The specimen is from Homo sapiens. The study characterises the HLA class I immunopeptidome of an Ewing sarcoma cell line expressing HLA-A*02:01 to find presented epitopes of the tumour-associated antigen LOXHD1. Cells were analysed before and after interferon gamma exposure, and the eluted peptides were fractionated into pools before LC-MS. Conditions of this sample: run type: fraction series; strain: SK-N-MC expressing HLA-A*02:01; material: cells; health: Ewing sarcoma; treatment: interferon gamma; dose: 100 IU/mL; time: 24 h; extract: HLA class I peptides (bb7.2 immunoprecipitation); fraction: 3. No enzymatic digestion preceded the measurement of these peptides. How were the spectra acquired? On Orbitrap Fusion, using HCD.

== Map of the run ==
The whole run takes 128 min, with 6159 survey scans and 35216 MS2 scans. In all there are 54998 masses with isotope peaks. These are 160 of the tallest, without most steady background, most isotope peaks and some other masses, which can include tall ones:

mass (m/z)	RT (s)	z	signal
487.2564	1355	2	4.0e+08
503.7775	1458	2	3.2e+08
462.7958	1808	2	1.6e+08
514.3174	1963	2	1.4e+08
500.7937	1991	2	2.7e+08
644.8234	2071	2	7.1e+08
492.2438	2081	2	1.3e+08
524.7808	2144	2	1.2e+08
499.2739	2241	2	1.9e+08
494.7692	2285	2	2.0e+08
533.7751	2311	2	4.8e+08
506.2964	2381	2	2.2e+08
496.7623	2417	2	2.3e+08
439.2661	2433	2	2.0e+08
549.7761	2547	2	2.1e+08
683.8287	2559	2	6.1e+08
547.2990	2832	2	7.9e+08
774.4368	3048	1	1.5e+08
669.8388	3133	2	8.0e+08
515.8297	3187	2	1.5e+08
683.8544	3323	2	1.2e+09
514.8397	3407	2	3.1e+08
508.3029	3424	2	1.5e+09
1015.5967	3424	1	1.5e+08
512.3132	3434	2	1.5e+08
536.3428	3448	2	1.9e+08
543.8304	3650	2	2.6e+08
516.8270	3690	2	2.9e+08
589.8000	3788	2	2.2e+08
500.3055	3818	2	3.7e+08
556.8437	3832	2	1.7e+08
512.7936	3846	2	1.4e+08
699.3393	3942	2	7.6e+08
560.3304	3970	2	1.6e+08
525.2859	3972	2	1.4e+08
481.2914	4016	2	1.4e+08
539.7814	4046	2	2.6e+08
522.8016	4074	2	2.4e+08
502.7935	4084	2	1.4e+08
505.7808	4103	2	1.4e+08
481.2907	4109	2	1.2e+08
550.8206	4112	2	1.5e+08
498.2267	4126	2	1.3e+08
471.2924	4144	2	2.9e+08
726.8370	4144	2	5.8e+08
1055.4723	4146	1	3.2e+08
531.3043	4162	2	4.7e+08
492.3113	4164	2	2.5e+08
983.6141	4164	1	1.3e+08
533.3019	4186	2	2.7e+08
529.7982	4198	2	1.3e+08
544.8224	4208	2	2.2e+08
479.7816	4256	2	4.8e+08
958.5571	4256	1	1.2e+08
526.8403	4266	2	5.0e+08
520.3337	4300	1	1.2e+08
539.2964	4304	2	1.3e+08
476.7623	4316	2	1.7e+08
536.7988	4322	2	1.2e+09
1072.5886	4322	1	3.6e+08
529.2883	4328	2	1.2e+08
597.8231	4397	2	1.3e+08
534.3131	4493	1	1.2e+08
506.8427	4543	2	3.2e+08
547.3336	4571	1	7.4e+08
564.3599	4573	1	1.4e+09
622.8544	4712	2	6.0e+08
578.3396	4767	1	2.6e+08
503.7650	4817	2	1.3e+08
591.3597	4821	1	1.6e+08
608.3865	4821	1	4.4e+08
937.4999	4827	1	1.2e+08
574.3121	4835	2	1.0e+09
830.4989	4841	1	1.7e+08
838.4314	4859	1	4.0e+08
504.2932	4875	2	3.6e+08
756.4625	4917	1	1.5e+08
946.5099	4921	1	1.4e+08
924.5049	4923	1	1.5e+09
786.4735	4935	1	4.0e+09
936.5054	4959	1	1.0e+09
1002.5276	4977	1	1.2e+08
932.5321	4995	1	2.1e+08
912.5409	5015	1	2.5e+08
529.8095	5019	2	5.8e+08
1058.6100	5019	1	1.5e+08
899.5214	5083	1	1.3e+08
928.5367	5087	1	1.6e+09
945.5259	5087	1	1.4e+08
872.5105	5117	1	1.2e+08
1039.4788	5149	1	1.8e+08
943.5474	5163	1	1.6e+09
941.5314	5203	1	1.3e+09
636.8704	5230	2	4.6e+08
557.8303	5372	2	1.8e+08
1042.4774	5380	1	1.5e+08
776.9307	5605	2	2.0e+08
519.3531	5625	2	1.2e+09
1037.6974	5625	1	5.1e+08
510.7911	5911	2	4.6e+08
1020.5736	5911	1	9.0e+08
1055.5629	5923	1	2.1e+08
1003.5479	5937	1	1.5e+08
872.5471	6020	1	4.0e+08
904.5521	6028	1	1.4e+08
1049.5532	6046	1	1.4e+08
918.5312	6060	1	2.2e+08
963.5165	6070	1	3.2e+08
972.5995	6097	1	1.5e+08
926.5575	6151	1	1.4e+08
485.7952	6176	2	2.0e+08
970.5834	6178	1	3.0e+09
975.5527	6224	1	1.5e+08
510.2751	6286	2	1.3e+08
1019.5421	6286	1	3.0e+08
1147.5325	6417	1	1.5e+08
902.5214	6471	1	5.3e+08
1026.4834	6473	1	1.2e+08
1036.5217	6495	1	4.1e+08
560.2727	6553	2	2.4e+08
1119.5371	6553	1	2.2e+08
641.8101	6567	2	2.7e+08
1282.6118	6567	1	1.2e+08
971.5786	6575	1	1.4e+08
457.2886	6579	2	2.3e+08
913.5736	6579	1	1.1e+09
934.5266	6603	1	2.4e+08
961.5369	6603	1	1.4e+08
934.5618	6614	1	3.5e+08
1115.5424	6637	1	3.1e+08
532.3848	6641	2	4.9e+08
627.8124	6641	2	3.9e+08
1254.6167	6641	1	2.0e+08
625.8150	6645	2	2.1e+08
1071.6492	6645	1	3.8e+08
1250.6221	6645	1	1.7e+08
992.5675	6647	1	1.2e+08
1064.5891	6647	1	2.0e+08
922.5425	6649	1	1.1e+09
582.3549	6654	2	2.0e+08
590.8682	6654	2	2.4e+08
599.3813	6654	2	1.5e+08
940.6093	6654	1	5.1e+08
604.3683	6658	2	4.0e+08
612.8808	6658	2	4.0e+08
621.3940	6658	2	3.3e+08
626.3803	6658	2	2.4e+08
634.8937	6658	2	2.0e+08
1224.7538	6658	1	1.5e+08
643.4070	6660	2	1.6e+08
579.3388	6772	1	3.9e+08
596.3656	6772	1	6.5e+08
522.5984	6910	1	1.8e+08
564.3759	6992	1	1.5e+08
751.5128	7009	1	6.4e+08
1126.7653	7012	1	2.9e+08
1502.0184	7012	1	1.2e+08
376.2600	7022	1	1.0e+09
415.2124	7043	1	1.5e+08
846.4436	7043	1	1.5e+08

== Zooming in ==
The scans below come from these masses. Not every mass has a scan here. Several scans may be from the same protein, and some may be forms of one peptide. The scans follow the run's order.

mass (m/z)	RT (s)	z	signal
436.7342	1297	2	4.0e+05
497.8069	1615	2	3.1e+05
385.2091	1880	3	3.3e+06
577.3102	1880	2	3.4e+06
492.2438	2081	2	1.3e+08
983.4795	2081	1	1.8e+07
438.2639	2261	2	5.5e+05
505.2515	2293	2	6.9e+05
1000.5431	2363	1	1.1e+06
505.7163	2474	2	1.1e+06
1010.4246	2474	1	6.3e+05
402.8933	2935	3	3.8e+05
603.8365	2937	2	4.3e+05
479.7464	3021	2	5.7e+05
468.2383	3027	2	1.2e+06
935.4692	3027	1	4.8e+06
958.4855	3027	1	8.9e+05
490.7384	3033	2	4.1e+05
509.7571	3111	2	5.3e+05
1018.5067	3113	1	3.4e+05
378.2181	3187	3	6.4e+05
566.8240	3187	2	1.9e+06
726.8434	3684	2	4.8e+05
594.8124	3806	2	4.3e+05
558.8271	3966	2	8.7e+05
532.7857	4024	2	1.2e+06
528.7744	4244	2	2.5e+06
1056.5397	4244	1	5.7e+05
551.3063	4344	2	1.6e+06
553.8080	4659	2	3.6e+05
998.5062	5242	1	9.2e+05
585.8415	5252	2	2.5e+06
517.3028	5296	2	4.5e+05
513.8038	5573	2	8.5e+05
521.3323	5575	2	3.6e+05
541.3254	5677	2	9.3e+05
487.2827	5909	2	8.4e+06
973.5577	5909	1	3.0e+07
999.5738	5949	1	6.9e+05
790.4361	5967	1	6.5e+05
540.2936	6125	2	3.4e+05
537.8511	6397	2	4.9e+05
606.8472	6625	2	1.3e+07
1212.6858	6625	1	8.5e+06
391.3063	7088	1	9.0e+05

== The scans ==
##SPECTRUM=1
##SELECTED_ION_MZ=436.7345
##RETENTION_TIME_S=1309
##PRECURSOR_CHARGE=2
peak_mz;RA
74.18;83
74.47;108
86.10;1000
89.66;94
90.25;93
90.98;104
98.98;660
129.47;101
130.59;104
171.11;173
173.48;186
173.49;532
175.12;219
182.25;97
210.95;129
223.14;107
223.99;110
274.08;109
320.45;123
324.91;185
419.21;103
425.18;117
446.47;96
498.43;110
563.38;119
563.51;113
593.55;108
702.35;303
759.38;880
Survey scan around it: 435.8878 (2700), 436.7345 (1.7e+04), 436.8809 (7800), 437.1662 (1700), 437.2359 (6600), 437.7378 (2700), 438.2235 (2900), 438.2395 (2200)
First choice: unknown

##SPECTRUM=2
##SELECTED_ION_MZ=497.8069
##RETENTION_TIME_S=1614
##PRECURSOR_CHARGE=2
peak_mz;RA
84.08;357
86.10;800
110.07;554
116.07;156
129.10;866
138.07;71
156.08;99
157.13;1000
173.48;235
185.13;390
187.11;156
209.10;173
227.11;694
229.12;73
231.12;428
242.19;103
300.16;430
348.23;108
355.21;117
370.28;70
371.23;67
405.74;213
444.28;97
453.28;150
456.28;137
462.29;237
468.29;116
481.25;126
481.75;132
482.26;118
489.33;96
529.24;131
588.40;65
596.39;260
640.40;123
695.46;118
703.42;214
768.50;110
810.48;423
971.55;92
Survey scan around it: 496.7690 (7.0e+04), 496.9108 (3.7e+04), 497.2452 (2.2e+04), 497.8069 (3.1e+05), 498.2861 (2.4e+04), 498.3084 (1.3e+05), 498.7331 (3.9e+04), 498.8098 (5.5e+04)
First choice: ALDVKLKHA, 0.99
From: Rac GTPase-activating protein 1 (RACGAP1, Q9H0H5)
Ions assigned: y2 (227.11), y3 (355.21), y4 (468.29), y5 (596.39), y6 (695.46), y6^2+ (348.23), y7 (810.48), y7^2+ (405.74), y8^2+ (462.29), b2 (185.13), b3 (300.16), b6 (640.40), b7 (768.50), b8^2+ (453.28), y2-H2O (209.10), b8-H2O^2+ (444.28), a2 (157.13), LD internal (229.12), KL internal (242.19), KLK internal (370.28), LDVK internal (456.28), imm(K-NH3) (84.08), imm(L/I) (86.10), imm(H) (110.07)

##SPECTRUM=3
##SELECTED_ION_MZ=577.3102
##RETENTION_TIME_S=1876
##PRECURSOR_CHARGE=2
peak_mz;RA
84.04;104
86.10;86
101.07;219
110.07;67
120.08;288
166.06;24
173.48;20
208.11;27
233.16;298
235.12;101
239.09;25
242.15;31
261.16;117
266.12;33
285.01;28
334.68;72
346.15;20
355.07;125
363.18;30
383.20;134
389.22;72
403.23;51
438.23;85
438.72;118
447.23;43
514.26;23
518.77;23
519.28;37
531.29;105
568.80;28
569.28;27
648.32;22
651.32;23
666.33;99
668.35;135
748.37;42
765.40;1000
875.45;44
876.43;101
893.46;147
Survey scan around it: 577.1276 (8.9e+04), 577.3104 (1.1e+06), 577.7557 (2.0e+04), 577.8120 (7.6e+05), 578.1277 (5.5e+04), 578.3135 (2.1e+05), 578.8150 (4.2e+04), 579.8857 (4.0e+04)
First choice: FLQPHQREV, 0.99
From: Protein SDA1 homolog (SDAD1, Q9NVU7)
Ions assigned: y3 (403.23), y4 (531.29), y5 (668.35), y5^2+ (334.68), y6 (765.40), y6^2+ (383.20), y7 (893.46), y7^2+ (447.23), b2 (261.16), b3 (389.22), b8^2+ (518.77), y4-NH3 (514.26), y5-NH3 (651.32), y6-NH3 (748.37), y7-H2O (875.45), y7-NH3 (876.43), y7-H2O^2+ (438.23), y7-NH3^2+ (438.72), a2 (233.16), precursor-NH3^2+ (568.80), PH internal (235.12), LQ internal (242.15), HQ internal (266.12), QPH internal (363.18), PHQR internal (519.28), PHQRE internal (648.32), imm(E-H2O) (84.04), imm(L/I) (86.10), imm(Q) (101.07), imm(H) (110.07), imm(F) (120.08)

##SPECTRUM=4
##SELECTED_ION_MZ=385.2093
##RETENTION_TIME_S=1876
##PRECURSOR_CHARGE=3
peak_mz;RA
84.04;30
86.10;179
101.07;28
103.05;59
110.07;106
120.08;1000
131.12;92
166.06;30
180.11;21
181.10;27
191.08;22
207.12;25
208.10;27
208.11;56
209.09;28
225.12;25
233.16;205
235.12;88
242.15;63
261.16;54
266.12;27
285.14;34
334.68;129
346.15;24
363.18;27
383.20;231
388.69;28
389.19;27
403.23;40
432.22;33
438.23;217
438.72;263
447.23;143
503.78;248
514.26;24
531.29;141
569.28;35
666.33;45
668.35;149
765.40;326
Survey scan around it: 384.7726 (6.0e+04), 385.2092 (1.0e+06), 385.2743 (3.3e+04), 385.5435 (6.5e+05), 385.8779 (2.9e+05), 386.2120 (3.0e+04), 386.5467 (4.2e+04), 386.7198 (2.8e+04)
The same neutral mass as scan 3, at another charge and at about the same time. Shared peaks include that scan's b2, y3, y4, y5, y5^2+, y6, y6^2+ and y7^2+.
First choice: FLQPHQREV, 0.99
From: Protein SDA1 homolog (SDAD1, Q9NVU7)
Ions assigned: y3 (403.23), y4 (531.29), y5 (668.35), y5^2+ (334.68), y6 (765.40), y6^2+ (383.20), y7^2+ (447.23), y8^2+ (503.78), b2 (261.16), y4-NH3 (514.26), y7-H2O^2+ (438.23), y7-NH3^2+ (438.72), a2 (233.16), PH-CO internal (207.12), PH internal (235.12), LQ internal (242.15), HQ internal (266.12), QPH internal (363.18), imm(E-H2O) (84.04), imm(L/I) (86.10), imm(Q) (101.07), imm(H) (110.07), imm(F) (120.08)

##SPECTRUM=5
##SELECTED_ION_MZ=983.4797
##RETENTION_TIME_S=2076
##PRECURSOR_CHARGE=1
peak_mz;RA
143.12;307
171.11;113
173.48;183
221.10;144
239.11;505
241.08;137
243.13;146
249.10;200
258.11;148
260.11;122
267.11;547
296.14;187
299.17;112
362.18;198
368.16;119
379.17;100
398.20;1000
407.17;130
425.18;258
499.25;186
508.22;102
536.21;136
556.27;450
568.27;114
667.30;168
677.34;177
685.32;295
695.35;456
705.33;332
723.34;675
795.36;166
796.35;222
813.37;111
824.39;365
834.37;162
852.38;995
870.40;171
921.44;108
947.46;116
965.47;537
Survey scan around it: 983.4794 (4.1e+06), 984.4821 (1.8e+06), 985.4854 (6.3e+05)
First choice: GLQEGTHEL, 0.99
From: Signal recognition particle subunit SRP72 (SRP72, O76094)
Ions assigned: y3 (398.20), y4 (499.25), y5 (556.27), y6 (685.32), y7 (813.37), b2 (171.11), b3 (299.17), b7 (723.34), b8 (852.38), y2-H2O (243.13), y6-H2O (667.30), y7-H2O (795.36), y7-NH3 (796.35), b6-H2O (568.27), b7-H2O (705.33), b8-H2O (834.37), a2 (143.12), a7 (695.35), a8 (824.39), precursor-H2O (965.47), TH-H2O internal (221.10), TH internal (239.11), HE-H2O internal (249.10), QE internal (258.11), HE internal (267.11), GTH internal (296.14), THE internal (368.16), EGTH internal (425.18)

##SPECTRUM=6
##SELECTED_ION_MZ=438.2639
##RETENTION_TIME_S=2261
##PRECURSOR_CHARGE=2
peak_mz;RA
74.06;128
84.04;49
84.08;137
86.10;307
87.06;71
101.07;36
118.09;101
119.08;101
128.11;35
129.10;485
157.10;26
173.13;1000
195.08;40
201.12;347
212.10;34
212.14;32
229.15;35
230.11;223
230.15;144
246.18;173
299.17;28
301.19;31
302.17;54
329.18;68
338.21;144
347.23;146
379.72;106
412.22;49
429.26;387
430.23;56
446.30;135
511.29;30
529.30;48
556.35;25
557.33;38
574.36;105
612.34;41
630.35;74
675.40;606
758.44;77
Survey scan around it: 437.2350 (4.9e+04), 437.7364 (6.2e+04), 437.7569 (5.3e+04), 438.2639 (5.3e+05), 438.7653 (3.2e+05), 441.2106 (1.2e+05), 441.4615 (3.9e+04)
First choice: SLTQVTKV, 0.99
From: Ubinuclein-2 (UBN2, Q6ZU65)
Ions assigned: y1 (118.09), y2 (246.18), y3 (347.23), y4 (446.30), y5 (574.36), y6 (675.40), y6^2+ (338.21), b2 (201.12), b3 (302.17), b4 (430.23), b5 (529.30), b6 (630.35), b7 (758.44), b7^2+ (379.72), y2-NH3 (229.15), y5-H2O (556.35), y5-NH3 (557.33), b4-H2O (412.22), b5-H2O (511.29), b6-H2O (612.34), a2 (173.13), precursor-H2O^2+ (429.26), TQ-H2O internal (212.10), TK-H2O internal (212.14), TQ internal (230.11), TK internal (230.15), TQV internal (329.18), imm(T) (74.06), imm(Q-NH3) (84.04), imm(K-NH3) (84.08), imm(L/I) (86.10), imm(Q) (101.07)

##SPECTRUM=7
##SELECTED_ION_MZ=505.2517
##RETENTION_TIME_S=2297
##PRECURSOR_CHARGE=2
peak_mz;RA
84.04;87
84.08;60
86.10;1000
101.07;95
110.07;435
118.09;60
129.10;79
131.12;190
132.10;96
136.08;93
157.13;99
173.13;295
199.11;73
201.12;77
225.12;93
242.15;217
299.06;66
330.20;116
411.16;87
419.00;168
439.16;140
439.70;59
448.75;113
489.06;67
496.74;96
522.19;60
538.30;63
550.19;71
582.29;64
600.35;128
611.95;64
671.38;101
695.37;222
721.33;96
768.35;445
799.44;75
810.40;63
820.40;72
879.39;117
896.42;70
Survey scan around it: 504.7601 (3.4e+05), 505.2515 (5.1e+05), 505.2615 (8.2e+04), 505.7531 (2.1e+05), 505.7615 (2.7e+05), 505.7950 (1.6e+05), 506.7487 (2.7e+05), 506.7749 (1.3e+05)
First choice: LQDDAHPTL, 0.99
From: N(6)-adenosine-methyltransferase catalytic subunit METTL3 (METTL3, Q86U44)
Ions assigned: y1 (132.10), y3 (330.20), y5 (538.30), y7 (768.35), y8 (896.42), b2 (242.15), b8^2+ (439.70), y8-NH3 (879.39), b2-NH3 (225.12), precursor-NH3^2+ (496.74), PT internal (199.11), DDAH internal (439.16), imm(Q-NH3) (84.04), imm(L/I) (86.10), imm(Q) (101.07), imm(H) (110.07)

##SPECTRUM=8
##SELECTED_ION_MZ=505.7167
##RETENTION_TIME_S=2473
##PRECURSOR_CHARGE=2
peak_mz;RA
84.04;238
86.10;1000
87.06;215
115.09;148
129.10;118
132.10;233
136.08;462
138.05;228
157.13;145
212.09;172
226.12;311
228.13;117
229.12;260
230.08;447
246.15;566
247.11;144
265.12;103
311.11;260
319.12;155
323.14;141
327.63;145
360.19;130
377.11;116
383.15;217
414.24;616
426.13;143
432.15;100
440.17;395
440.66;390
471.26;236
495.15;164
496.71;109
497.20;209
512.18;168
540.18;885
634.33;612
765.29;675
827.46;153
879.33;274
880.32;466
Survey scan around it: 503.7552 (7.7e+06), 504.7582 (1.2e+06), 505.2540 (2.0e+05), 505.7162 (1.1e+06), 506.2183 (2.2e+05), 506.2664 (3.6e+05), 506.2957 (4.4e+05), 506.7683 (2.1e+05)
First choice: YM(ox)DNPQNL, 0.99
From: Pleckstrin homology domain-containing family A member 2 (PLEKHA2, Q9HB19) (or a close relative)
Ions assigned: y1 (132.10), y2 (246.15), y4 (471.26), b2 (311.11), b3 (426.13), b4 (540.18), b6 (765.29), b7 (879.33), y2-H2O (228.13), y2-NH3 (229.12), b2-CH4SO (247.11), a4 (512.18), precursor-H2O^2+ (496.71), precursor-NH3^2+ (497.20), PQ internal (226.12), M(ox)DN internal (377.11), imm(Q-NH3) (84.04), imm(L/I) (86.10), imm(N) (87.06), imm(Y) (136.08)

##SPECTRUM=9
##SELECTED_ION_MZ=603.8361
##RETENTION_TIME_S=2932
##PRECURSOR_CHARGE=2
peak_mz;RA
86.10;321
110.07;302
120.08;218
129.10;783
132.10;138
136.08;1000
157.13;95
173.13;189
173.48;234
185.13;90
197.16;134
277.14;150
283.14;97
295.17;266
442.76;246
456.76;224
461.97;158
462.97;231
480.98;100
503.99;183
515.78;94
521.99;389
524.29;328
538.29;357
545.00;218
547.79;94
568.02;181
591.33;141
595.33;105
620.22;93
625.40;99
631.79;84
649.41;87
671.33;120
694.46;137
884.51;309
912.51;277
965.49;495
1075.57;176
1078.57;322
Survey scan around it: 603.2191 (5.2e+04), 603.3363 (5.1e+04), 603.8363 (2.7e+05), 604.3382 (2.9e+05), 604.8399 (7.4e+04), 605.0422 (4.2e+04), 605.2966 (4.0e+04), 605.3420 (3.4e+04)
First choice: KLHRETFYL, 0.95
From: G1/S-specific cyclin-E1 (CCNE1, P24864)
Ions assigned: y1 (132.10), y2 (295.17), y7 (965.49), y8 (1078.57), b7 (912.51), b7^2+ (456.76), b8 (1075.57), b8^2+ (538.29), a7 (884.51), imm(L/I) (86.10), imm(H) (110.07), imm(F) (120.08), imm(Y) (136.08)

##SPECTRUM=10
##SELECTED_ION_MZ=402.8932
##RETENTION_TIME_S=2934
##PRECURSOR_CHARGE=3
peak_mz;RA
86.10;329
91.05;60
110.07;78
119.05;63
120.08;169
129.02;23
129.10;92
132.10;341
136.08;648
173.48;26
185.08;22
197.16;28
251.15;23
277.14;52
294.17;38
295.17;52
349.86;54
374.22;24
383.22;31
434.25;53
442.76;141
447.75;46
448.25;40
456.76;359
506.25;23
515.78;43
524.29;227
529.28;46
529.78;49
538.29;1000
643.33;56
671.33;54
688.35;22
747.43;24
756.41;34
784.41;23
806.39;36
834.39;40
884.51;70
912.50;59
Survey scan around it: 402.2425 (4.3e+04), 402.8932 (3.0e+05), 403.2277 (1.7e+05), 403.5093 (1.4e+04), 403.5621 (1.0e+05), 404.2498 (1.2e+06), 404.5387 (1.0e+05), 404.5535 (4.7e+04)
Same neutral mass as scan 9, at another charge and at about the same time. Recurring here: that scan's b7, b7^2+, b8^2+, y1 and y2.
First choice: KLHRETFYL, 0.90
From: G1/S-specific cyclin-E1 (CCNE1, P24864)
Ions assigned: y1 (132.10), y2 (295.17), b6^2+ (383.22), b7 (912.50), b7^2+ (456.76), b8^2+ (538.29), b6-H2O (747.43), b6-H2O^2+ (374.22), b7-H2O^2+ (447.75), b7-NH3^2+ (448.25), b8-H2O^2+ (529.28), b8-NH3^2+ (529.78), a7 (884.51), LH internal (251.15), HR internal (294.17), imm(L/I) (86.10), imm(H) (110.07), imm(F) (120.08), imm(Y) (136.08)

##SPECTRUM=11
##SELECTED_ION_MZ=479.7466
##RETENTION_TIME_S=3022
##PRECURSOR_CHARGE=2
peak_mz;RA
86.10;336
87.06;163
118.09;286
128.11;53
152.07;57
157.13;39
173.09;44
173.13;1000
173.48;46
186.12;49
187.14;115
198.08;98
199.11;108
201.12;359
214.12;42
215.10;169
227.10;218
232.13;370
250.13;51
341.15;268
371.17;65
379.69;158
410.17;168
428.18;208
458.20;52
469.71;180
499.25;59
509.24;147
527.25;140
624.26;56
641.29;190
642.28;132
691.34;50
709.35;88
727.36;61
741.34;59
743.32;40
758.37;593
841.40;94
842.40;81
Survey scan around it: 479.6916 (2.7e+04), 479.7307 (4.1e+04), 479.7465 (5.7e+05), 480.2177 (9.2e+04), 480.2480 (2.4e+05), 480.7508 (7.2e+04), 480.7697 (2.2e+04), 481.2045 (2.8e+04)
First choice: SIPENSVNV, 0.90
From: A-kinase anchor protein 9 (AKAP9, Q99996)
Ions assigned: y1 (118.09), y2 (232.13), y7 (758.37), b2 (201.12), b7 (727.36), b8 (841.40), y2-H2O (214.12), y2-NH3 (215.10), y7-NH3 (741.34), b7-H2O (709.35), a2 (173.13), PE-CO internal (199.11), PE internal (227.10), PEN internal (341.15), PENS internal (428.18), PENSV internal (527.25), PENSVN internal (641.29), imm(L/I) (86.10), imm(N) (87.06)

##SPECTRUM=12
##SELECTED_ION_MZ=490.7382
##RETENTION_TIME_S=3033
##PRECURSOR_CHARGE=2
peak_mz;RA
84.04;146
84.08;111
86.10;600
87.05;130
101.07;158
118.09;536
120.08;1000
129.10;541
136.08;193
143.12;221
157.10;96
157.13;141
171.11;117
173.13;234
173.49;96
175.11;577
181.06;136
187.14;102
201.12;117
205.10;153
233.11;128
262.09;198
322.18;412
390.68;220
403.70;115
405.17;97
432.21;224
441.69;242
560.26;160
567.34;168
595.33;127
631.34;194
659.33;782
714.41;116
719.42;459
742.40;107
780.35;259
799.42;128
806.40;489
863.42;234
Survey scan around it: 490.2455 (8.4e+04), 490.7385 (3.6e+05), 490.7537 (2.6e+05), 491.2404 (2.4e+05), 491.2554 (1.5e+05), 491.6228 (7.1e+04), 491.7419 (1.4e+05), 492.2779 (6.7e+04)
First choice: GLQGTYQDV, 0.70; else SIVNYNGDV, 0.05; else other, 0.25
From: B-cell antigen receptor complex-associated protein alpha chain (CD79A, P11912), if the peptide is right
Ions assigned under the best match: y1 (118.09), y2 (233.11), b2 (171.11), a2 (143.12), imm(Q-NH3) (84.04), imm(L/I) (86.10), imm(Q) (101.07), imm(Y) (136.08)
Likely interfering peptide: NM(ox)ARAVFGV/2 at m/z 490.75, with y2 (175.11), b2 (262.09), y3 (322.18), b5 (560.26), b6 (659.33), y7 (719.42), b7 (806.40), b8 (863.42)

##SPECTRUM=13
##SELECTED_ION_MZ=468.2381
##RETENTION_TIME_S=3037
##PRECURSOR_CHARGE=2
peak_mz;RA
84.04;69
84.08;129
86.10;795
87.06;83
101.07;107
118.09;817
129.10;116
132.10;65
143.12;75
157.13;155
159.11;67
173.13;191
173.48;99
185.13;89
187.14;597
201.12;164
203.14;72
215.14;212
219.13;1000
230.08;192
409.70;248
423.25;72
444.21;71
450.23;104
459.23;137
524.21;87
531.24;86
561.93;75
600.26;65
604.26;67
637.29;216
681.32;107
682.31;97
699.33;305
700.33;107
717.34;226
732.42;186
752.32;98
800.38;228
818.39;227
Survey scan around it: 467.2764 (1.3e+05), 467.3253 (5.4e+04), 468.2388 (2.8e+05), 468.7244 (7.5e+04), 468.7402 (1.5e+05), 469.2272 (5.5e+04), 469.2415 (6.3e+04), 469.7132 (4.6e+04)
First choice: TLNDSSVTV, 0.99
From: Translation factor GUF1, mitochondrial (GUF1, Q8N442)
Ions assigned: y1 (118.09), y2 (219.13), b2 (215.14), b4 (444.21), b5 (531.24), b7 (717.34), b8 (818.39), y2-H2O (201.12), b6-H2O (600.26), b7-H2O (699.33), b8-H2O (800.38), a2 (187.14), precursor-H2O^2+ (459.23), ND internal (230.08), imm(L/I) (86.10), imm(N) (87.06)

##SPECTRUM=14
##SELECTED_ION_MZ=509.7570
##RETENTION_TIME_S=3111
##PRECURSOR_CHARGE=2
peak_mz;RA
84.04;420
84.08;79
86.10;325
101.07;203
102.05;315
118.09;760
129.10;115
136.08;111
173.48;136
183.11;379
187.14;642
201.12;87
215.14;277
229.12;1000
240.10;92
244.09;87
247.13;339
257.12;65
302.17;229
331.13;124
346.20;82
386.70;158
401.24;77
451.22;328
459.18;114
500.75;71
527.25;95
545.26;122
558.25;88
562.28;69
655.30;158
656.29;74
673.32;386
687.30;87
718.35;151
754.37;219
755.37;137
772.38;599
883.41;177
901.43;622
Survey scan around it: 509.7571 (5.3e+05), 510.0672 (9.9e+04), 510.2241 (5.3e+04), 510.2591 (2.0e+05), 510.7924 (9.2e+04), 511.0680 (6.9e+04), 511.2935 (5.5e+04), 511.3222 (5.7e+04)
First choice: TLSDQQVEV, 0.99
From: Partner and localizer of BRCA2 (PALB2, Q86YC2)
Ions assigned: y1 (118.09), y2 (247.13), y3 (346.20), b2 (215.14), b3 (302.17), b5 (545.26), b6 (673.32), b7 (772.38), b8 (901.43), y2-H2O (229.12), b5-H2O (527.25), b6-H2O (655.30), b6-NH3 (656.29), b7-H2O (754.37), b8-H2O (883.41), a2 (187.14), precursor-H2O^2+ (500.75), LS-H2O internal (183.11), LS internal (201.12), DQ internal (244.09), QQ internal (257.12), SDQ internal (331.13), SDQQ internal (459.18), imm(E-H2O) (84.04), imm(L/I) (86.10), imm(Q) (101.07), imm(E) (102.05)

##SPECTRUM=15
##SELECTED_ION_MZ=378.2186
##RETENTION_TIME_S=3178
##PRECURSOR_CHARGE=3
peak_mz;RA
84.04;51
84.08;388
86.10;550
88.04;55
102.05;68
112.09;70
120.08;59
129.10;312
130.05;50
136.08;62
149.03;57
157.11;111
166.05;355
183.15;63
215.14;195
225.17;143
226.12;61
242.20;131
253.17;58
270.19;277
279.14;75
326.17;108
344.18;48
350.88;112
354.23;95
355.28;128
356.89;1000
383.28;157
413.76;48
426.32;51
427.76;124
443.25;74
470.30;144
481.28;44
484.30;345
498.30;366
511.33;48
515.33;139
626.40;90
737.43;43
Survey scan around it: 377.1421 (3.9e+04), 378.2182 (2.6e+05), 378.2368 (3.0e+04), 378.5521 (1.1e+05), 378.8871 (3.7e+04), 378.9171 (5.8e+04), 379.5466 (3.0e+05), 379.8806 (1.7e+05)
First choice: RLLDKVELM(ox), 0.99
From: Mitochondrial pyruvate carrier 2 (MPC2, O95563)
Ions assigned: y1 (166.05), y2 (279.14), b2 (270.19), b3 (383.28), b4 (498.30), b5 (626.40), b7^2+ (427.76), b8^2+ (484.30), y2-CH4SO (215.14), y3-CH4SO (344.18), y4-CH4SO (443.25), b2-NH3 (253.17), b4-NH3 (481.28), b6-H2O^2+ (354.23), a2 (242.20), a3 (355.28), precursor-CH4SO^3+ (356.89), imm(E-H2O) (84.04), imm(K-NH3) (84.08), imm(L/I) (86.10), imm(D) (88.04), imm(E) (102.05), imm(R-NH3) (112.09)

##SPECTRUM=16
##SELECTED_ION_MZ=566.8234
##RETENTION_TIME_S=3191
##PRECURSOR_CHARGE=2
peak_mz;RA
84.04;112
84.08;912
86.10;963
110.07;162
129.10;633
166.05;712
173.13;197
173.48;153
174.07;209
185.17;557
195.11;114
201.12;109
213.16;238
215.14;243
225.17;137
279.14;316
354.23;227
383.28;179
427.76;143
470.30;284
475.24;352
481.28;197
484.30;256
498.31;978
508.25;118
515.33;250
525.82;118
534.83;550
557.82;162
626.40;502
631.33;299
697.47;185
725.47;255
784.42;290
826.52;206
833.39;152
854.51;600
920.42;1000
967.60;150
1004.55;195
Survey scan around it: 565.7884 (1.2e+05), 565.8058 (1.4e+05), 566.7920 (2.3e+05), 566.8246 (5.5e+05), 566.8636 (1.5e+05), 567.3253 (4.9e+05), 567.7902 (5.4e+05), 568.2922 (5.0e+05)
Same neutral mass as scan 15, in a different charge state and at about the same time. Shared peaks include that scan's b3, b4, b5, b7^2+, b8^2+, y1 and y2.
First choice: RLLDKVELM(ox), 0.99
From: Mitochondrial pyruvate carrier 2 (MPC2, O95563)
Ions assigned: y1 (166.05), y2 (279.14), b3 (383.28), b4 (498.31), b5 (626.40), b6 (725.47), b7 (854.51), b7^2+ (427.76), b8 (967.60), b8^2+ (484.30), y2-CH4SO (215.14), b4-NH3 (481.28), b6-H2O^2+ (354.23), a6 (697.47), a7 (826.52), precursor-CH4SO^2+ (534.83), precursor-H2O^2+ (557.82), imm(E-H2O) (84.04), imm(K-NH3) (84.08), imm(L/I) (86.10)

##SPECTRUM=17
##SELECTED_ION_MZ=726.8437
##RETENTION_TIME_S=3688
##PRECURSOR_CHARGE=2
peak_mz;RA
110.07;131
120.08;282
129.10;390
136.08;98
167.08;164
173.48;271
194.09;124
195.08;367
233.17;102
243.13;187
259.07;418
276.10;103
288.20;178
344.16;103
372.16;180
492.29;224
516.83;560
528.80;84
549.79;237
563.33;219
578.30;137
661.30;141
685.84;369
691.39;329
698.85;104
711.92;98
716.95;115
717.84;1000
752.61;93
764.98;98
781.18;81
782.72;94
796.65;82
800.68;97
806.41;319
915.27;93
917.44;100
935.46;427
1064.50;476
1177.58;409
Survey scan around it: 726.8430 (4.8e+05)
First choice: QM(ox)LEEDQAGFRI, 0.99
From: PIH1 domain-containing protein 1 (PIH1D1, Q9NWS0)
Ions assigned: y2 (288.20), y4 (492.29), y5 (563.33), y6 (691.39), y7 (806.41), y8 (935.46), y9 (1064.50), y10 (1177.58), b2 (276.10), b11^2+ (661.30), y8-H2O (917.44), b2-NH3 (259.07), b3-NH3 (372.16), precursor-H2O^2+ (717.84), LE internal (243.13), imm(F) (120.08)

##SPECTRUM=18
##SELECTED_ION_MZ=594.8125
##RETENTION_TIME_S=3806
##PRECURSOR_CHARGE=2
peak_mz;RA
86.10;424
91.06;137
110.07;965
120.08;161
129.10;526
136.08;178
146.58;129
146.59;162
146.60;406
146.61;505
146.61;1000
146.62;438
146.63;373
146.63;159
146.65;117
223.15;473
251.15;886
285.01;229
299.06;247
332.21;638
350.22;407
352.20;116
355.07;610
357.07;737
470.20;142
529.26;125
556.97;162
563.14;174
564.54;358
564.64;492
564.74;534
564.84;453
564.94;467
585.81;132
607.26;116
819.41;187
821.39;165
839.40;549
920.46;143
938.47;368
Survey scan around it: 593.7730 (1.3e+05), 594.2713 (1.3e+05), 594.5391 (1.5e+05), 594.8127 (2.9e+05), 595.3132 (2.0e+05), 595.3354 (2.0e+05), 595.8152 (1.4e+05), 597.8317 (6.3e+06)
First choice: HLVPAWDHTL, 0.90
From: E3 ubiquitin-protein ligase HECTD3 (HECTD3, Q5T447)
Ions assigned: y7 (839.40), y8 (938.47), b2 (251.15), b3 (350.22), b7 (819.41), b9^2+ (529.26), y3-H2O (352.20), y7-H2O (821.39), y8-H2O (920.46), b3-H2O (332.21), a2 (223.15), precursor-H2O^2+ (585.81), PAWD internal (470.20), PAWDH internal (607.26), imm(L/I) (86.10), imm(H) (110.07)

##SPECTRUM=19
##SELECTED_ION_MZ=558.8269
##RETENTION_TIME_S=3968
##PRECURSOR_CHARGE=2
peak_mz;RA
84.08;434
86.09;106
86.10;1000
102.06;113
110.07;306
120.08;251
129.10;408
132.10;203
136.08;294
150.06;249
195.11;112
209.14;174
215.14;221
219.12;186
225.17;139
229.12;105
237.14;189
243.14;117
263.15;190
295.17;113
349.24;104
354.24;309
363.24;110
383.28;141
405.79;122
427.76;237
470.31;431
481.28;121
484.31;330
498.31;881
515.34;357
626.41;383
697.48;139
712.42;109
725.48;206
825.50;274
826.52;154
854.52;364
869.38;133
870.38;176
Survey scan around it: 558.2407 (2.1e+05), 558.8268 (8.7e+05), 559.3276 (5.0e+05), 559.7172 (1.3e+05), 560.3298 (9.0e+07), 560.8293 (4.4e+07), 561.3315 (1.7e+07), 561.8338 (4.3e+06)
Against scan 16, this peptide measures about 15.99 Da lighter. Recurring here: scan 16's b3, b4, b5, b6, b7, b7^2+ and b8^2+. Shifted by that mass: that scan's y1 to 150.06, y2 to 263.15.
First choice: RLLDKVELM, 0.99
From: Mitochondrial pyruvate carrier 2 (MPC2, O95563)
Ions assigned: y1 (150.06), y2 (263.15), b3 (383.28), b4 (498.31), b5 (626.41), b6 (725.48), b6^2+ (363.24), b7 (854.52), b7^2+ (427.76), b8^2+ (484.31), b4-NH3 (481.28), b6-H2O^2+ (354.24), a6 (697.48), a7 (826.52), EL-CO internal (215.14), LD internal (229.12), EL internal (243.14), imm(K-NH3) (84.08), imm(L/I) (86.10), imm(E) (102.06)

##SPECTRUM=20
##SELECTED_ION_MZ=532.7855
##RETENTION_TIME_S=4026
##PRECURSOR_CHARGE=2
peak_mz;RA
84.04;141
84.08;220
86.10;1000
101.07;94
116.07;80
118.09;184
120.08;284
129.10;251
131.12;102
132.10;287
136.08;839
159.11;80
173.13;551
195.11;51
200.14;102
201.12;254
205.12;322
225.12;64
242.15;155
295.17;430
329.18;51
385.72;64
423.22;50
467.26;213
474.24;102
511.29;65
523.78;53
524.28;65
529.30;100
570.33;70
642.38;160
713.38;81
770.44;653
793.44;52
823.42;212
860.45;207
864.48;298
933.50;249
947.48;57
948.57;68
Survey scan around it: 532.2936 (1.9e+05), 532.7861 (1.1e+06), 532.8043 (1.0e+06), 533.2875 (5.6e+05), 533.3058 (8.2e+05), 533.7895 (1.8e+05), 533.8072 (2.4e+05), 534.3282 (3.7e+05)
First choice: LQDKDLFSV, 0.98
From: Ubiquitin-like protein 7 (UBL7, Q96S82)
Ions assigned: y1 (118.09), y2 (205.12), y7 (823.42), b2 (242.15), b6 (713.38), b7 (860.45), b8 (947.48), b8^2+ (474.24), b2-NH3 (225.12), b4-H2O (467.26), a3 (329.18), precursor-H2O^2+ (523.78), precursor-NH3^2+ (524.28), imm(Q-NH3) (84.04), imm(K-NH3) (84.08), imm(L/I) (86.10), imm(Q) (101.07), imm(F) (120.08)
Likely interfering peptide: SLAKEIQYL/2 at m/z 532.80, with y1 (132.10), b2 (201.12), y2 (295.17), y3 (423.22), b5 (529.30), b6 (642.38), b7 (770.44), y6 (793.44), y7 (864.48), b8 (933.50)

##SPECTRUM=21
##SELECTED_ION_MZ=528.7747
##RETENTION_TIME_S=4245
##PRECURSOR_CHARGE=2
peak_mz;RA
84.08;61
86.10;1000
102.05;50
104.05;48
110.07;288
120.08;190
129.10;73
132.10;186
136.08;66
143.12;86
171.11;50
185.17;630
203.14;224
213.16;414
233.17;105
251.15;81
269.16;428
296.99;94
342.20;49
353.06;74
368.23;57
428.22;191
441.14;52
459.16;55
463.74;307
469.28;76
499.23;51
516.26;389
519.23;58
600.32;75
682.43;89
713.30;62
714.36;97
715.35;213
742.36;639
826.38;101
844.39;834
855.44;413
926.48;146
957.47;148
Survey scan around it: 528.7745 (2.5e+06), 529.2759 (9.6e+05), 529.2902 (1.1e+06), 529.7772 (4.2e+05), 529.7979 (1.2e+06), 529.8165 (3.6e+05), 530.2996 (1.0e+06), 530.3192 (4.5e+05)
First choice: VLEDMTVHL, 0.99
From: E3 ubiquitin-protein ligase HECTD3 (HECTD3, Q5T447)
Ions assigned: y1 (132.10), y2 (269.16), y3 (368.23), y4 (469.28), y5 (600.32), y6 (715.35), y7 (844.39), y8 (957.47), b2 (213.16), b3 (342.20), y2-H2O (251.15), y7-H2O (826.38), a2 (185.17), imm(L/I) (86.10), imm(E) (102.05), imm(M) (104.05), imm(H) (110.07)
Likely interfering peptide: RIMDPEIAL/2 at m/z 529.29, with y2 (203.14), b4 (516.26), b6 (742.36), b7 (855.44), b8 (926.48)

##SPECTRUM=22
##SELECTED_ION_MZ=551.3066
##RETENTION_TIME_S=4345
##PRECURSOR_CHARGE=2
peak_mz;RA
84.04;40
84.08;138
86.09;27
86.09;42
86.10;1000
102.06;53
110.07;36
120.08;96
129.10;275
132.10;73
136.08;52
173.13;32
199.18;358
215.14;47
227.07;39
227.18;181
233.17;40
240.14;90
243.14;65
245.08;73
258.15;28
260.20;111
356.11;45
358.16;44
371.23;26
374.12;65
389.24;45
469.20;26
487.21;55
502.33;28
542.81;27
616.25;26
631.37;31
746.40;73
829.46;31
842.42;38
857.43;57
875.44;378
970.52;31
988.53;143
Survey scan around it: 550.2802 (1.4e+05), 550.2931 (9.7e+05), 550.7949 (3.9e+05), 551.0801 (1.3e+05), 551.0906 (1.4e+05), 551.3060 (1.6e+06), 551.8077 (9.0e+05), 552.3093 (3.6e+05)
First choice: ILEDELEKL, 0.99
From: Vezatin (VEZT, Q9HBM0)
Ions assigned: y1 (132.10), y2 (260.20), y3 (389.24), y4 (502.33), y5 (631.37), y6 (746.40), y7 (875.44), y8 (988.53), b2 (227.18), b7 (842.42), b8 (970.52), y3-H2O (371.23), y7-H2O (857.43), a2 (199.18), LE-CO internal (215.14), ED-H2O internal (227.07), EK-H2O internal (240.14), LE internal (243.14), ED internal (245.08), EK internal (258.15), EDE-H2O internal (356.11), LED internal (358.16), EDE internal (374.12), LEDE internal (487.21), imm(E-H2O) (84.04), imm(K-NH3) (84.08), imm(L/I) (86.10), imm(E) (102.06)

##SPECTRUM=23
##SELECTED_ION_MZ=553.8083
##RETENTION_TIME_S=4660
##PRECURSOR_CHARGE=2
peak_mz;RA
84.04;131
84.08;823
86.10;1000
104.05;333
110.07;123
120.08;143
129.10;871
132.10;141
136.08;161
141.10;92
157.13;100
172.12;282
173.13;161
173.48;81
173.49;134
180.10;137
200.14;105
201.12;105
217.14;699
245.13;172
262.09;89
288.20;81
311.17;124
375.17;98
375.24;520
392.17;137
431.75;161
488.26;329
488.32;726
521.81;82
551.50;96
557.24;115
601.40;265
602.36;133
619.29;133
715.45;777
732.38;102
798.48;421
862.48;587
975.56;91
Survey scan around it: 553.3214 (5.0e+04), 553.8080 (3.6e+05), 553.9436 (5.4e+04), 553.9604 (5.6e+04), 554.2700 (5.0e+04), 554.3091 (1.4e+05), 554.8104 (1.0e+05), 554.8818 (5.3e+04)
First choice: MLM(ox)NLISRL, 0.99
From: Protein SDA1 homolog (SDAD1, Q9NVU7)
Ions assigned: y1 (132.10), y2 (288.20), y3 (375.24), y4 (488.32), y5 (601.40), y6 (715.45), y7 (862.48), y7^2+ (431.75), y8 (975.56), b2 (245.13), b3 (392.17), b5 (619.29), b6 (732.38), b8^2+ (488.26), y7-CH4SO (798.48), a2 (217.14), precursor-CH4SO^2+ (521.81), IS-CO internal (173.13), IS internal (201.12), M(ox)N internal (262.09), LM(ox)N internal (375.17), imm(L/I) (86.10), imm(M) (104.05)

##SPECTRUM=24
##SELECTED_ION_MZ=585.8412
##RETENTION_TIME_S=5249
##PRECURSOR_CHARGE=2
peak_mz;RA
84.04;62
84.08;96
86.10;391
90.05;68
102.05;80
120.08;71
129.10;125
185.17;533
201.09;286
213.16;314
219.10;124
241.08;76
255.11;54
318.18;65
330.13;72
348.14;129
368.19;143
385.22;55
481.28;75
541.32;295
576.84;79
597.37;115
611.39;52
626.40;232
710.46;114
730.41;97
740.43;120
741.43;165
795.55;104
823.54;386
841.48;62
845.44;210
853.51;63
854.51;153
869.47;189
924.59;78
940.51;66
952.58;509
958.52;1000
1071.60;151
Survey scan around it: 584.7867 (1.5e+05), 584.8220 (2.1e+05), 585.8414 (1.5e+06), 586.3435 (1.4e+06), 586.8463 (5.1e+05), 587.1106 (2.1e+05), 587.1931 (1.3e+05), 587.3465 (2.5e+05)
First choice: VLLDRLLEEA, 0.99
From: Nesprin-3 (SYNE3, Q6ZMZ3)
Ions assigned: y1 (90.05), y2 (219.10), y3 (348.14), y6 (730.41), y7 (845.44), y8 (958.52), y9 (1071.60), b2 (213.16), b5 (597.37), b6 (710.46), b7 (823.54), b8 (952.58), b9^2+ (541.32), y2-H2O (201.09), y3-H2O (330.13), y8-H2O (940.51), a2 (185.17), a7 (795.55), a8 (924.59), precursor-H2O^2+ (576.84), LDR internal (385.22), imm(E-H2O) (84.04), imm(L/I) (86.10), imm(E) (102.05)

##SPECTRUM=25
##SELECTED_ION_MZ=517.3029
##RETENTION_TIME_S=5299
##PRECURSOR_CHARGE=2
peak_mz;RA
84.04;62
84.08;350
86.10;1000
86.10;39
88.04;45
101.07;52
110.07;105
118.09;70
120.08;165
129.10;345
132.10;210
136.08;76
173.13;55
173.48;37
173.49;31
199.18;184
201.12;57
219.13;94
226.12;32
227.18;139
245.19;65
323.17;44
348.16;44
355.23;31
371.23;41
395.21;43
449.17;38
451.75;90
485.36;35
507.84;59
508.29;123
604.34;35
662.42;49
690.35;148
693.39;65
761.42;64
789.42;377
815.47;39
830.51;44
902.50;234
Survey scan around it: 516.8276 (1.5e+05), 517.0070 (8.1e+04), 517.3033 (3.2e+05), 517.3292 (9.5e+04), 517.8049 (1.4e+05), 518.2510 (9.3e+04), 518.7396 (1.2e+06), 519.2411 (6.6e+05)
First choice: IIQSLLM(ox)TV, 0.99
From: Protein SDA1 homolog (SDAD1, Q9NVU7)
Ions assigned: y1 (118.09), y2 (219.13), b2 (227.18), b3 (355.23), b7 (815.47), y2-H2O (201.12), y3-H2O (348.16), y7-H2O (789.42), y8-H2O (902.50), a2 (199.18), precursor-H2O^2+ (508.29), imm(Q-NH3) (84.04), imm(L/I) (86.10), imm(Q) (101.07)

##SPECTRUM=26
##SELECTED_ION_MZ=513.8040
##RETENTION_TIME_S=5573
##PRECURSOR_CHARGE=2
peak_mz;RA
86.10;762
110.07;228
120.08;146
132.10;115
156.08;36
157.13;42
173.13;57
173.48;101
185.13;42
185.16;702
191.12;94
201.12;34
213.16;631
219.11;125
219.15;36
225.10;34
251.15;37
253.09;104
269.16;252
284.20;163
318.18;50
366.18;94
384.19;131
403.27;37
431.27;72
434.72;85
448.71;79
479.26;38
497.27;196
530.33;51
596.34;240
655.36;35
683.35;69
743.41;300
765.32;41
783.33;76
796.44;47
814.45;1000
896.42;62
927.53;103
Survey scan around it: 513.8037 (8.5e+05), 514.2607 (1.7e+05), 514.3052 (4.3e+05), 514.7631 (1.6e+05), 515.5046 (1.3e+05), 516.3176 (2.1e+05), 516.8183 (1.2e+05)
First choice: VLAFVLDHL, 0.99
From: E3 ubiquitin-protein ligase HUWE1 (HUWE1, Q7Z6Z7)
Ions assigned: y1 (132.10), y2 (269.16), y3 (384.19), y4 (497.27), y5 (596.34), y6 (743.41), y7 (814.45), y8 (927.53), b2 (213.16), b3 (284.20), b4 (431.27), b5 (530.33), y2-H2O (251.15), y3-H2O (366.18), y4-H2O (479.26), y7-H2O (796.44), a2 (185.16), a4 (403.27), LA-CO internal (157.13), LA internal (185.13), AF-CO internal (191.12), AF internal (219.11), DH-CO internal (225.10), DH internal (253.09), AFV internal (318.18), imm(L/I) (86.10), imm(H) (110.07), imm(F) (120.08)

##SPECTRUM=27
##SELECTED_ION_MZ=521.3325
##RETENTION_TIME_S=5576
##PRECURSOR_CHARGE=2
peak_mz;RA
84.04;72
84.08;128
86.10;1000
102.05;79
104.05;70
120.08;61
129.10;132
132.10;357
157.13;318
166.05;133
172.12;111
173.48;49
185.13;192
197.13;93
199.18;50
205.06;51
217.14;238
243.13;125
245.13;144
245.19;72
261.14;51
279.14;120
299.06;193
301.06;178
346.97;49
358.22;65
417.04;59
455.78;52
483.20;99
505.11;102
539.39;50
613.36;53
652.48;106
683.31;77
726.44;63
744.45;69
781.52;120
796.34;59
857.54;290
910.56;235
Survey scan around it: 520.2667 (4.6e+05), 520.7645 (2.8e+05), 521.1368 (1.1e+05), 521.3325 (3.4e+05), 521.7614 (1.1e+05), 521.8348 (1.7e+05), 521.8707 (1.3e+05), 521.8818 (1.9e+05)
First choice: AIIKLLEEI, 0.99
From: E3 ubiquitin-protein ligase HUWE1 (HUWE1, Q7Z6Z7)
Ions assigned: y1 (132.10), y2 (261.14), y6 (744.45), y7 (857.54), b2 (185.13), b5 (539.39), b6 (652.48), b7 (781.52), b8 (910.56), b8^2+ (455.78), y2-H2O (243.13), y6-H2O (726.44), a2 (157.13), imm(E-H2O) (84.04), imm(K-NH3) (84.08), imm(L/I) (86.10), imm(E) (102.05)

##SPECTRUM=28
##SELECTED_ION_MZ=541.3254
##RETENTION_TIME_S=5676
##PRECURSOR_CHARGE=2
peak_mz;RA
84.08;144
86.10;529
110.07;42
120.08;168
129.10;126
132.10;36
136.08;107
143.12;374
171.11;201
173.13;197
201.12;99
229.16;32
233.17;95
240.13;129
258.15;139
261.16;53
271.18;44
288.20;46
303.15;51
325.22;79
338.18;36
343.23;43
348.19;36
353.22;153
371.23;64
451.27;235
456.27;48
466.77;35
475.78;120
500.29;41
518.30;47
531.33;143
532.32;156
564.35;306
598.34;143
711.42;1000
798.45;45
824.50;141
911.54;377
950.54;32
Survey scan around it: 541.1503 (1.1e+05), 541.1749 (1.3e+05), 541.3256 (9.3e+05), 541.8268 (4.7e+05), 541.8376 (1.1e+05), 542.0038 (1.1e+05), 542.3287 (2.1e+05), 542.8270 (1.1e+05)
First choice: GLSIFIYRL, 0.99
From: E3 ubiquitin-protein ligase HUWE1 (HUWE1, Q7Z6Z7)
Ions assigned: y1 (132.10), y2 (288.20), y3 (451.27), y4 (564.35), y5 (711.42), y6 (824.50), y7 (911.54), y7^2+ (456.27), b2 (171.11), b3 (258.15), b4 (371.23), b5 (518.30), b8 (950.54), b8^2+ (475.78), y2-NH3 (271.18), b3-H2O (240.13), b4-H2O (353.22), b5-H2O (500.29), b8-H2O^2+ (466.77), a2 (143.12), a4 (343.23), precursor-H2O^2+ (532.32), LS-CO internal (173.13), LS internal (201.12), IF-CO internal (233.17), IF internal (261.16), SIF internal (348.19), imm(L/I) (86.10), imm(F) (120.08), imm(Y) (136.08)

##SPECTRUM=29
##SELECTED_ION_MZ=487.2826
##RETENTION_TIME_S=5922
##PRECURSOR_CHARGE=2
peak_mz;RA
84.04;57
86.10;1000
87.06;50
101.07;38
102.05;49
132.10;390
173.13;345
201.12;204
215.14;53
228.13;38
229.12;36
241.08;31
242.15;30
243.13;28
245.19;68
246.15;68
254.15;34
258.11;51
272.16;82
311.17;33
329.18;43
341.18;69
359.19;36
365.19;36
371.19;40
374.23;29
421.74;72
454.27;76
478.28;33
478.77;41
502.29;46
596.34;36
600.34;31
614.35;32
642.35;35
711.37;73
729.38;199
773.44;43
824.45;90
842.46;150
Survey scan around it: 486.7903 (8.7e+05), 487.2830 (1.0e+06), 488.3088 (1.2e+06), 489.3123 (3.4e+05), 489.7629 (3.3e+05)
First choice: SLASIQELL, 0.99
From: Heat shock factor protein 1 (HSF1, Q00613)
Ions assigned: y1 (132.10), y2 (245.19), y3 (374.23), y4 (502.29), y7 (773.44), b2 (201.12), b3 (272.16), b4 (359.19), b6 (600.34), b7 (729.38), b8 (842.46), b3-H2O (254.15), b4-H2O (341.18), b5-H2O (454.27), b7-H2O (711.37), b8-H2O (824.45), a2 (173.13), precursor-H2O^2+ (478.28), precursor-NH3^2+ (478.77), EL-CO internal (215.14), IQ internal (242.15), EL internal (243.13), QE internal (258.11), SIQ-H2O internal (311.17), SIQ internal (329.18), IQE internal (371.19), imm(E-H2O) (84.04), imm(L/I) (86.10), imm(Q) (101.07), imm(E) (102.05)

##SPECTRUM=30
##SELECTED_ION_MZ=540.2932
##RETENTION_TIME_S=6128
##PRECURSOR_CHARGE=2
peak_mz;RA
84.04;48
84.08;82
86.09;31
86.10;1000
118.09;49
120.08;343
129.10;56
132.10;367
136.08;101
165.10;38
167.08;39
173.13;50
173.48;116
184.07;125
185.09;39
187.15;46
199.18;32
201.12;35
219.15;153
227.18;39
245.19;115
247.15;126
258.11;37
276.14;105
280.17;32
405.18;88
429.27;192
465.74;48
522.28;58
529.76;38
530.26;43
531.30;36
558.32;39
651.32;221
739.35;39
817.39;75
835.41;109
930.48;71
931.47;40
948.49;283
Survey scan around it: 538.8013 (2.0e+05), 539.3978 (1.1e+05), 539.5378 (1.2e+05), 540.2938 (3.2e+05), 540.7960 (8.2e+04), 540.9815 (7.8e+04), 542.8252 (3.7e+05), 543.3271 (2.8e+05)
First choice: FVFQEPSLL, 0.99
From: E3 ubiquitin-protein ligase HUWE1 (HUWE1, Q7Z6Z7)
Ions assigned: y1 (132.10), y2 (245.19), y4 (429.27), y5 (558.32), b2 (247.15), b4 (522.28), b5 (651.32), b7 (835.41), b8 (948.49), y2-H2O (227.18), b7-H2O (817.39), b8-H2O (930.48), b8-NH3 (931.47), a2 (219.15), precursor-H2O^2+ (531.30), PS-H2O internal (167.08), SL-CO internal (173.13), PS internal (185.09), SL internal (201.12), QE internal (258.11), FQ internal (276.14), FQE internal (405.18), imm(E-H2O) (84.04), imm(L/I) (86.10), imm(F) (120.08)

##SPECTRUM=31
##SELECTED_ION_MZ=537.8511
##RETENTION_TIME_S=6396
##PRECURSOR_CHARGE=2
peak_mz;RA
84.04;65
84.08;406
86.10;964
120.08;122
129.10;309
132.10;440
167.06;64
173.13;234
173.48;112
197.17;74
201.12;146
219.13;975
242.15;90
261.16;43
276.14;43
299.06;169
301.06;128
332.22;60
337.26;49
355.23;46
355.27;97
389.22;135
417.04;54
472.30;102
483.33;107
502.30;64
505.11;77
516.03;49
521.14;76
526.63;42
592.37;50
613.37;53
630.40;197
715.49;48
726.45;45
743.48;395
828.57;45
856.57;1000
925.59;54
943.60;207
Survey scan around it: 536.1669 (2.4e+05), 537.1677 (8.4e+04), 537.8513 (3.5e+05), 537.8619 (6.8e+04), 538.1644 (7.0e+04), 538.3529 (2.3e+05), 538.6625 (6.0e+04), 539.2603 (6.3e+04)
First choice: KLIQFLISL, 0.99
From: Heat shock factor protein 1 (HSF1, Q00613)
Ions assigned: y1 (132.10), y2 (219.13), y3 (332.22), y5 (592.37), b3 (355.27), b4 (483.33), b5 (630.40), b6 (743.48), b7 (856.57), b8 (943.60), b8^2+ (472.30), y2-H2O (201.12), b3-H2O (337.26), b5-NH3 (613.37), b6-NH3 (726.45), b8-H2O (925.59), a6 (715.49), a7 (828.57), IQ internal (242.15), FL internal (261.16), QF internal (276.14), LIQ internal (355.23), IQF internal (389.22), LIQF internal (502.30), imm(Q-NH3) (84.04), imm(K-NH3) (84.08), imm(L/I) (86.10), imm(F) (120.08)

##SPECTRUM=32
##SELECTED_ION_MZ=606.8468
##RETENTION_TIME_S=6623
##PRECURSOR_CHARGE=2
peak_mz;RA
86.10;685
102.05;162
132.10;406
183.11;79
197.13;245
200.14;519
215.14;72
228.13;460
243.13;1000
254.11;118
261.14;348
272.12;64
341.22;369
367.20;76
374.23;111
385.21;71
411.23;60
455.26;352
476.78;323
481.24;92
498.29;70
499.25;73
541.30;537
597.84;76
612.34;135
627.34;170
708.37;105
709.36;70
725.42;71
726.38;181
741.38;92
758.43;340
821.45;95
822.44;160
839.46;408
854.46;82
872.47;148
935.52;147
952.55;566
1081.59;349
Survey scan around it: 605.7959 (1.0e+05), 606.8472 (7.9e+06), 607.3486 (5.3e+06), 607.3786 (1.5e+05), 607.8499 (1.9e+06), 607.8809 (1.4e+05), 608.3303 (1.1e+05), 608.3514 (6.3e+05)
First choice: NLINPSSLLEL, 0.99
From: Protein SDA1 homolog (SDAD1, Q9NVU7)
Ions assigned: y1 (132.10), y2 (261.14), y3 (374.23), y7 (758.43), y8 (872.47), b2 (228.13), b3 (341.22), b4 (455.26), b7 (726.38), b8 (839.46), b9 (952.55), b10 (1081.59), y2-H2O (243.13), y8-H2O (854.46), b7-H2O (708.37), b7-NH3 (709.36), b8-H2O (821.45), b8-NH3 (822.44), b9-NH3 (935.52), a2 (200.14), precursor-H2O^2+ (597.84), PSS-H2O internal (254.11), PSS internal (272.12), PSSL internal (385.21), PSSLL internal (498.29), PSSLLE internal (627.34), imm(L/I) (86.10), imm(E) (102.05)

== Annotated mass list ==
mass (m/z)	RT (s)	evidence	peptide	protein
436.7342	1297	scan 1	not assigned	-
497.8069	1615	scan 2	ALDVKLKHA	RACGAP1
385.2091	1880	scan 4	FLQPHQREV	SDAD1
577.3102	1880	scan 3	FLQPHQREV	SDAD1
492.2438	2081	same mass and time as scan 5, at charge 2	GLQEGTHEL	SRP72
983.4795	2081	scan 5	GLQEGTHEL	SRP72
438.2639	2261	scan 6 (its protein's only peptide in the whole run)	SLTQVTKV	UBN2 (rests on one peptide)
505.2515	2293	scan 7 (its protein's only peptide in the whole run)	LQDDAHPTL	METTL3 (rests on one peptide)
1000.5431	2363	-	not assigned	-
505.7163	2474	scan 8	YM(ox)DNPQNL	PLEKHA2 (or a close relative)
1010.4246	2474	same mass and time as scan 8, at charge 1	YM(ox)DNPQNL	PLEKHA2 (or a close relative)
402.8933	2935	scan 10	KLHRETFYL	CCNE1
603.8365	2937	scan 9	KLHRETFYL	CCNE1
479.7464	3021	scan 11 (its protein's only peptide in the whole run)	SIPENSVNV	AKAP9 (rests on one peptide)
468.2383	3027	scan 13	TLNDSSVTV	GUF1
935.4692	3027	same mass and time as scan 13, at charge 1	TLNDSSVTV	GUF1
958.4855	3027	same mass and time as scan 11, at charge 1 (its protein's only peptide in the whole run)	SIPENSVNV	AKAP9 (rests on one peptide)
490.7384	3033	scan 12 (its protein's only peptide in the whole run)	GLQGTYQDV (uncertain)	CD79A, if the peptide is right (rests on one peptide)
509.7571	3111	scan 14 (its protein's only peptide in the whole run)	TLSDQQVEV	PALB2 (rests on one peptide)
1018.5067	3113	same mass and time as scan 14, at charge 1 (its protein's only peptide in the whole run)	TLSDQQVEV	PALB2 (rests on one peptide)
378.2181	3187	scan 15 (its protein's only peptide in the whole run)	RLLDKVELM(ox)	MPC2 (rests on one peptide)
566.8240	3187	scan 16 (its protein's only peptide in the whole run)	RLLDKVELM(ox)	MPC2 (rests on one peptide)
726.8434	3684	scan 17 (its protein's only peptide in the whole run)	QM(ox)LEEDQAGFRI	PIH1D1 (rests on one peptide)
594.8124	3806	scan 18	HLVPAWDHTL	HECTD3
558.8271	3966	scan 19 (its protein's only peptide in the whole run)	RLLDKVELM	MPC2 (rests on one peptide)
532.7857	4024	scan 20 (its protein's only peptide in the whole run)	LQDKDLFSV	UBL7 (rests on one peptide)
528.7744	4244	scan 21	VLEDMTVHL	HECTD3
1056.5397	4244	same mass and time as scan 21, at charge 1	VLEDMTVHL	HECTD3
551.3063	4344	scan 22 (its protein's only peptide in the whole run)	ILEDELEKL	VEZT (rests on one peptide)
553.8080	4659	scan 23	MLM(ox)NLISRL	SDAD1
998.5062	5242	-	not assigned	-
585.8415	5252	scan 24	VLLDRLLEEA	SYNE3
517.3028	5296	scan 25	IIQSLLM(ox)TV	SDAD1
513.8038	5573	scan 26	VLAFVLDHL	HUWE1
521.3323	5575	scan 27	AIIKLLEEI	HUWE1
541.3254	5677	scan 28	GLSIFIYRL	HUWE1
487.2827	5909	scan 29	SLASIQELL	HSF1
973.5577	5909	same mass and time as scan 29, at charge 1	SLASIQELL	HSF1
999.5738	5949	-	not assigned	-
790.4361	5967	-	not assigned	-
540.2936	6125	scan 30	FVFQEPSLL	HUWE1
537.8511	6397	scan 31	KLIQFLISL	HSF1
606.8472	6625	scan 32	NLINPSSLLEL	SDAD1
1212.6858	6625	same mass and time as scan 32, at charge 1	NLINPSSLLEL	SDAD1
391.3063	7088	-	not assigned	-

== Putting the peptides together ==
- Scans 3, 4, 23, 25 and 32: 4 peptides of Protein SDA1 homolog (SDAD1, Q9NVU7). These scans cover residues 111-121, 316-324, 342-350 and 369-377 of its 687 residues.
- Scans 18 and 21: 2 peptides of E3 ubiquitin-protein ligase HECTD3 (HECTD3, Q5T447). These scans cover residues 338-346 and 424-433 of its 861 residues.
- Scans 26, 27, 28 and 30: 4 peptides of E3 ubiquitin-protein ligase HUWE1 (HUWE1, Q7Z6Z7). These scans cover residues 452-460, 565-573, 680-688 and 2108-2116 of its 4374 residues.
- Scans 29 and 31: 2 peptides of Heat shock factor protein 1 (HSF1, Q00613). These scans cover residues 188-196 and 435-443 of its 529 residues.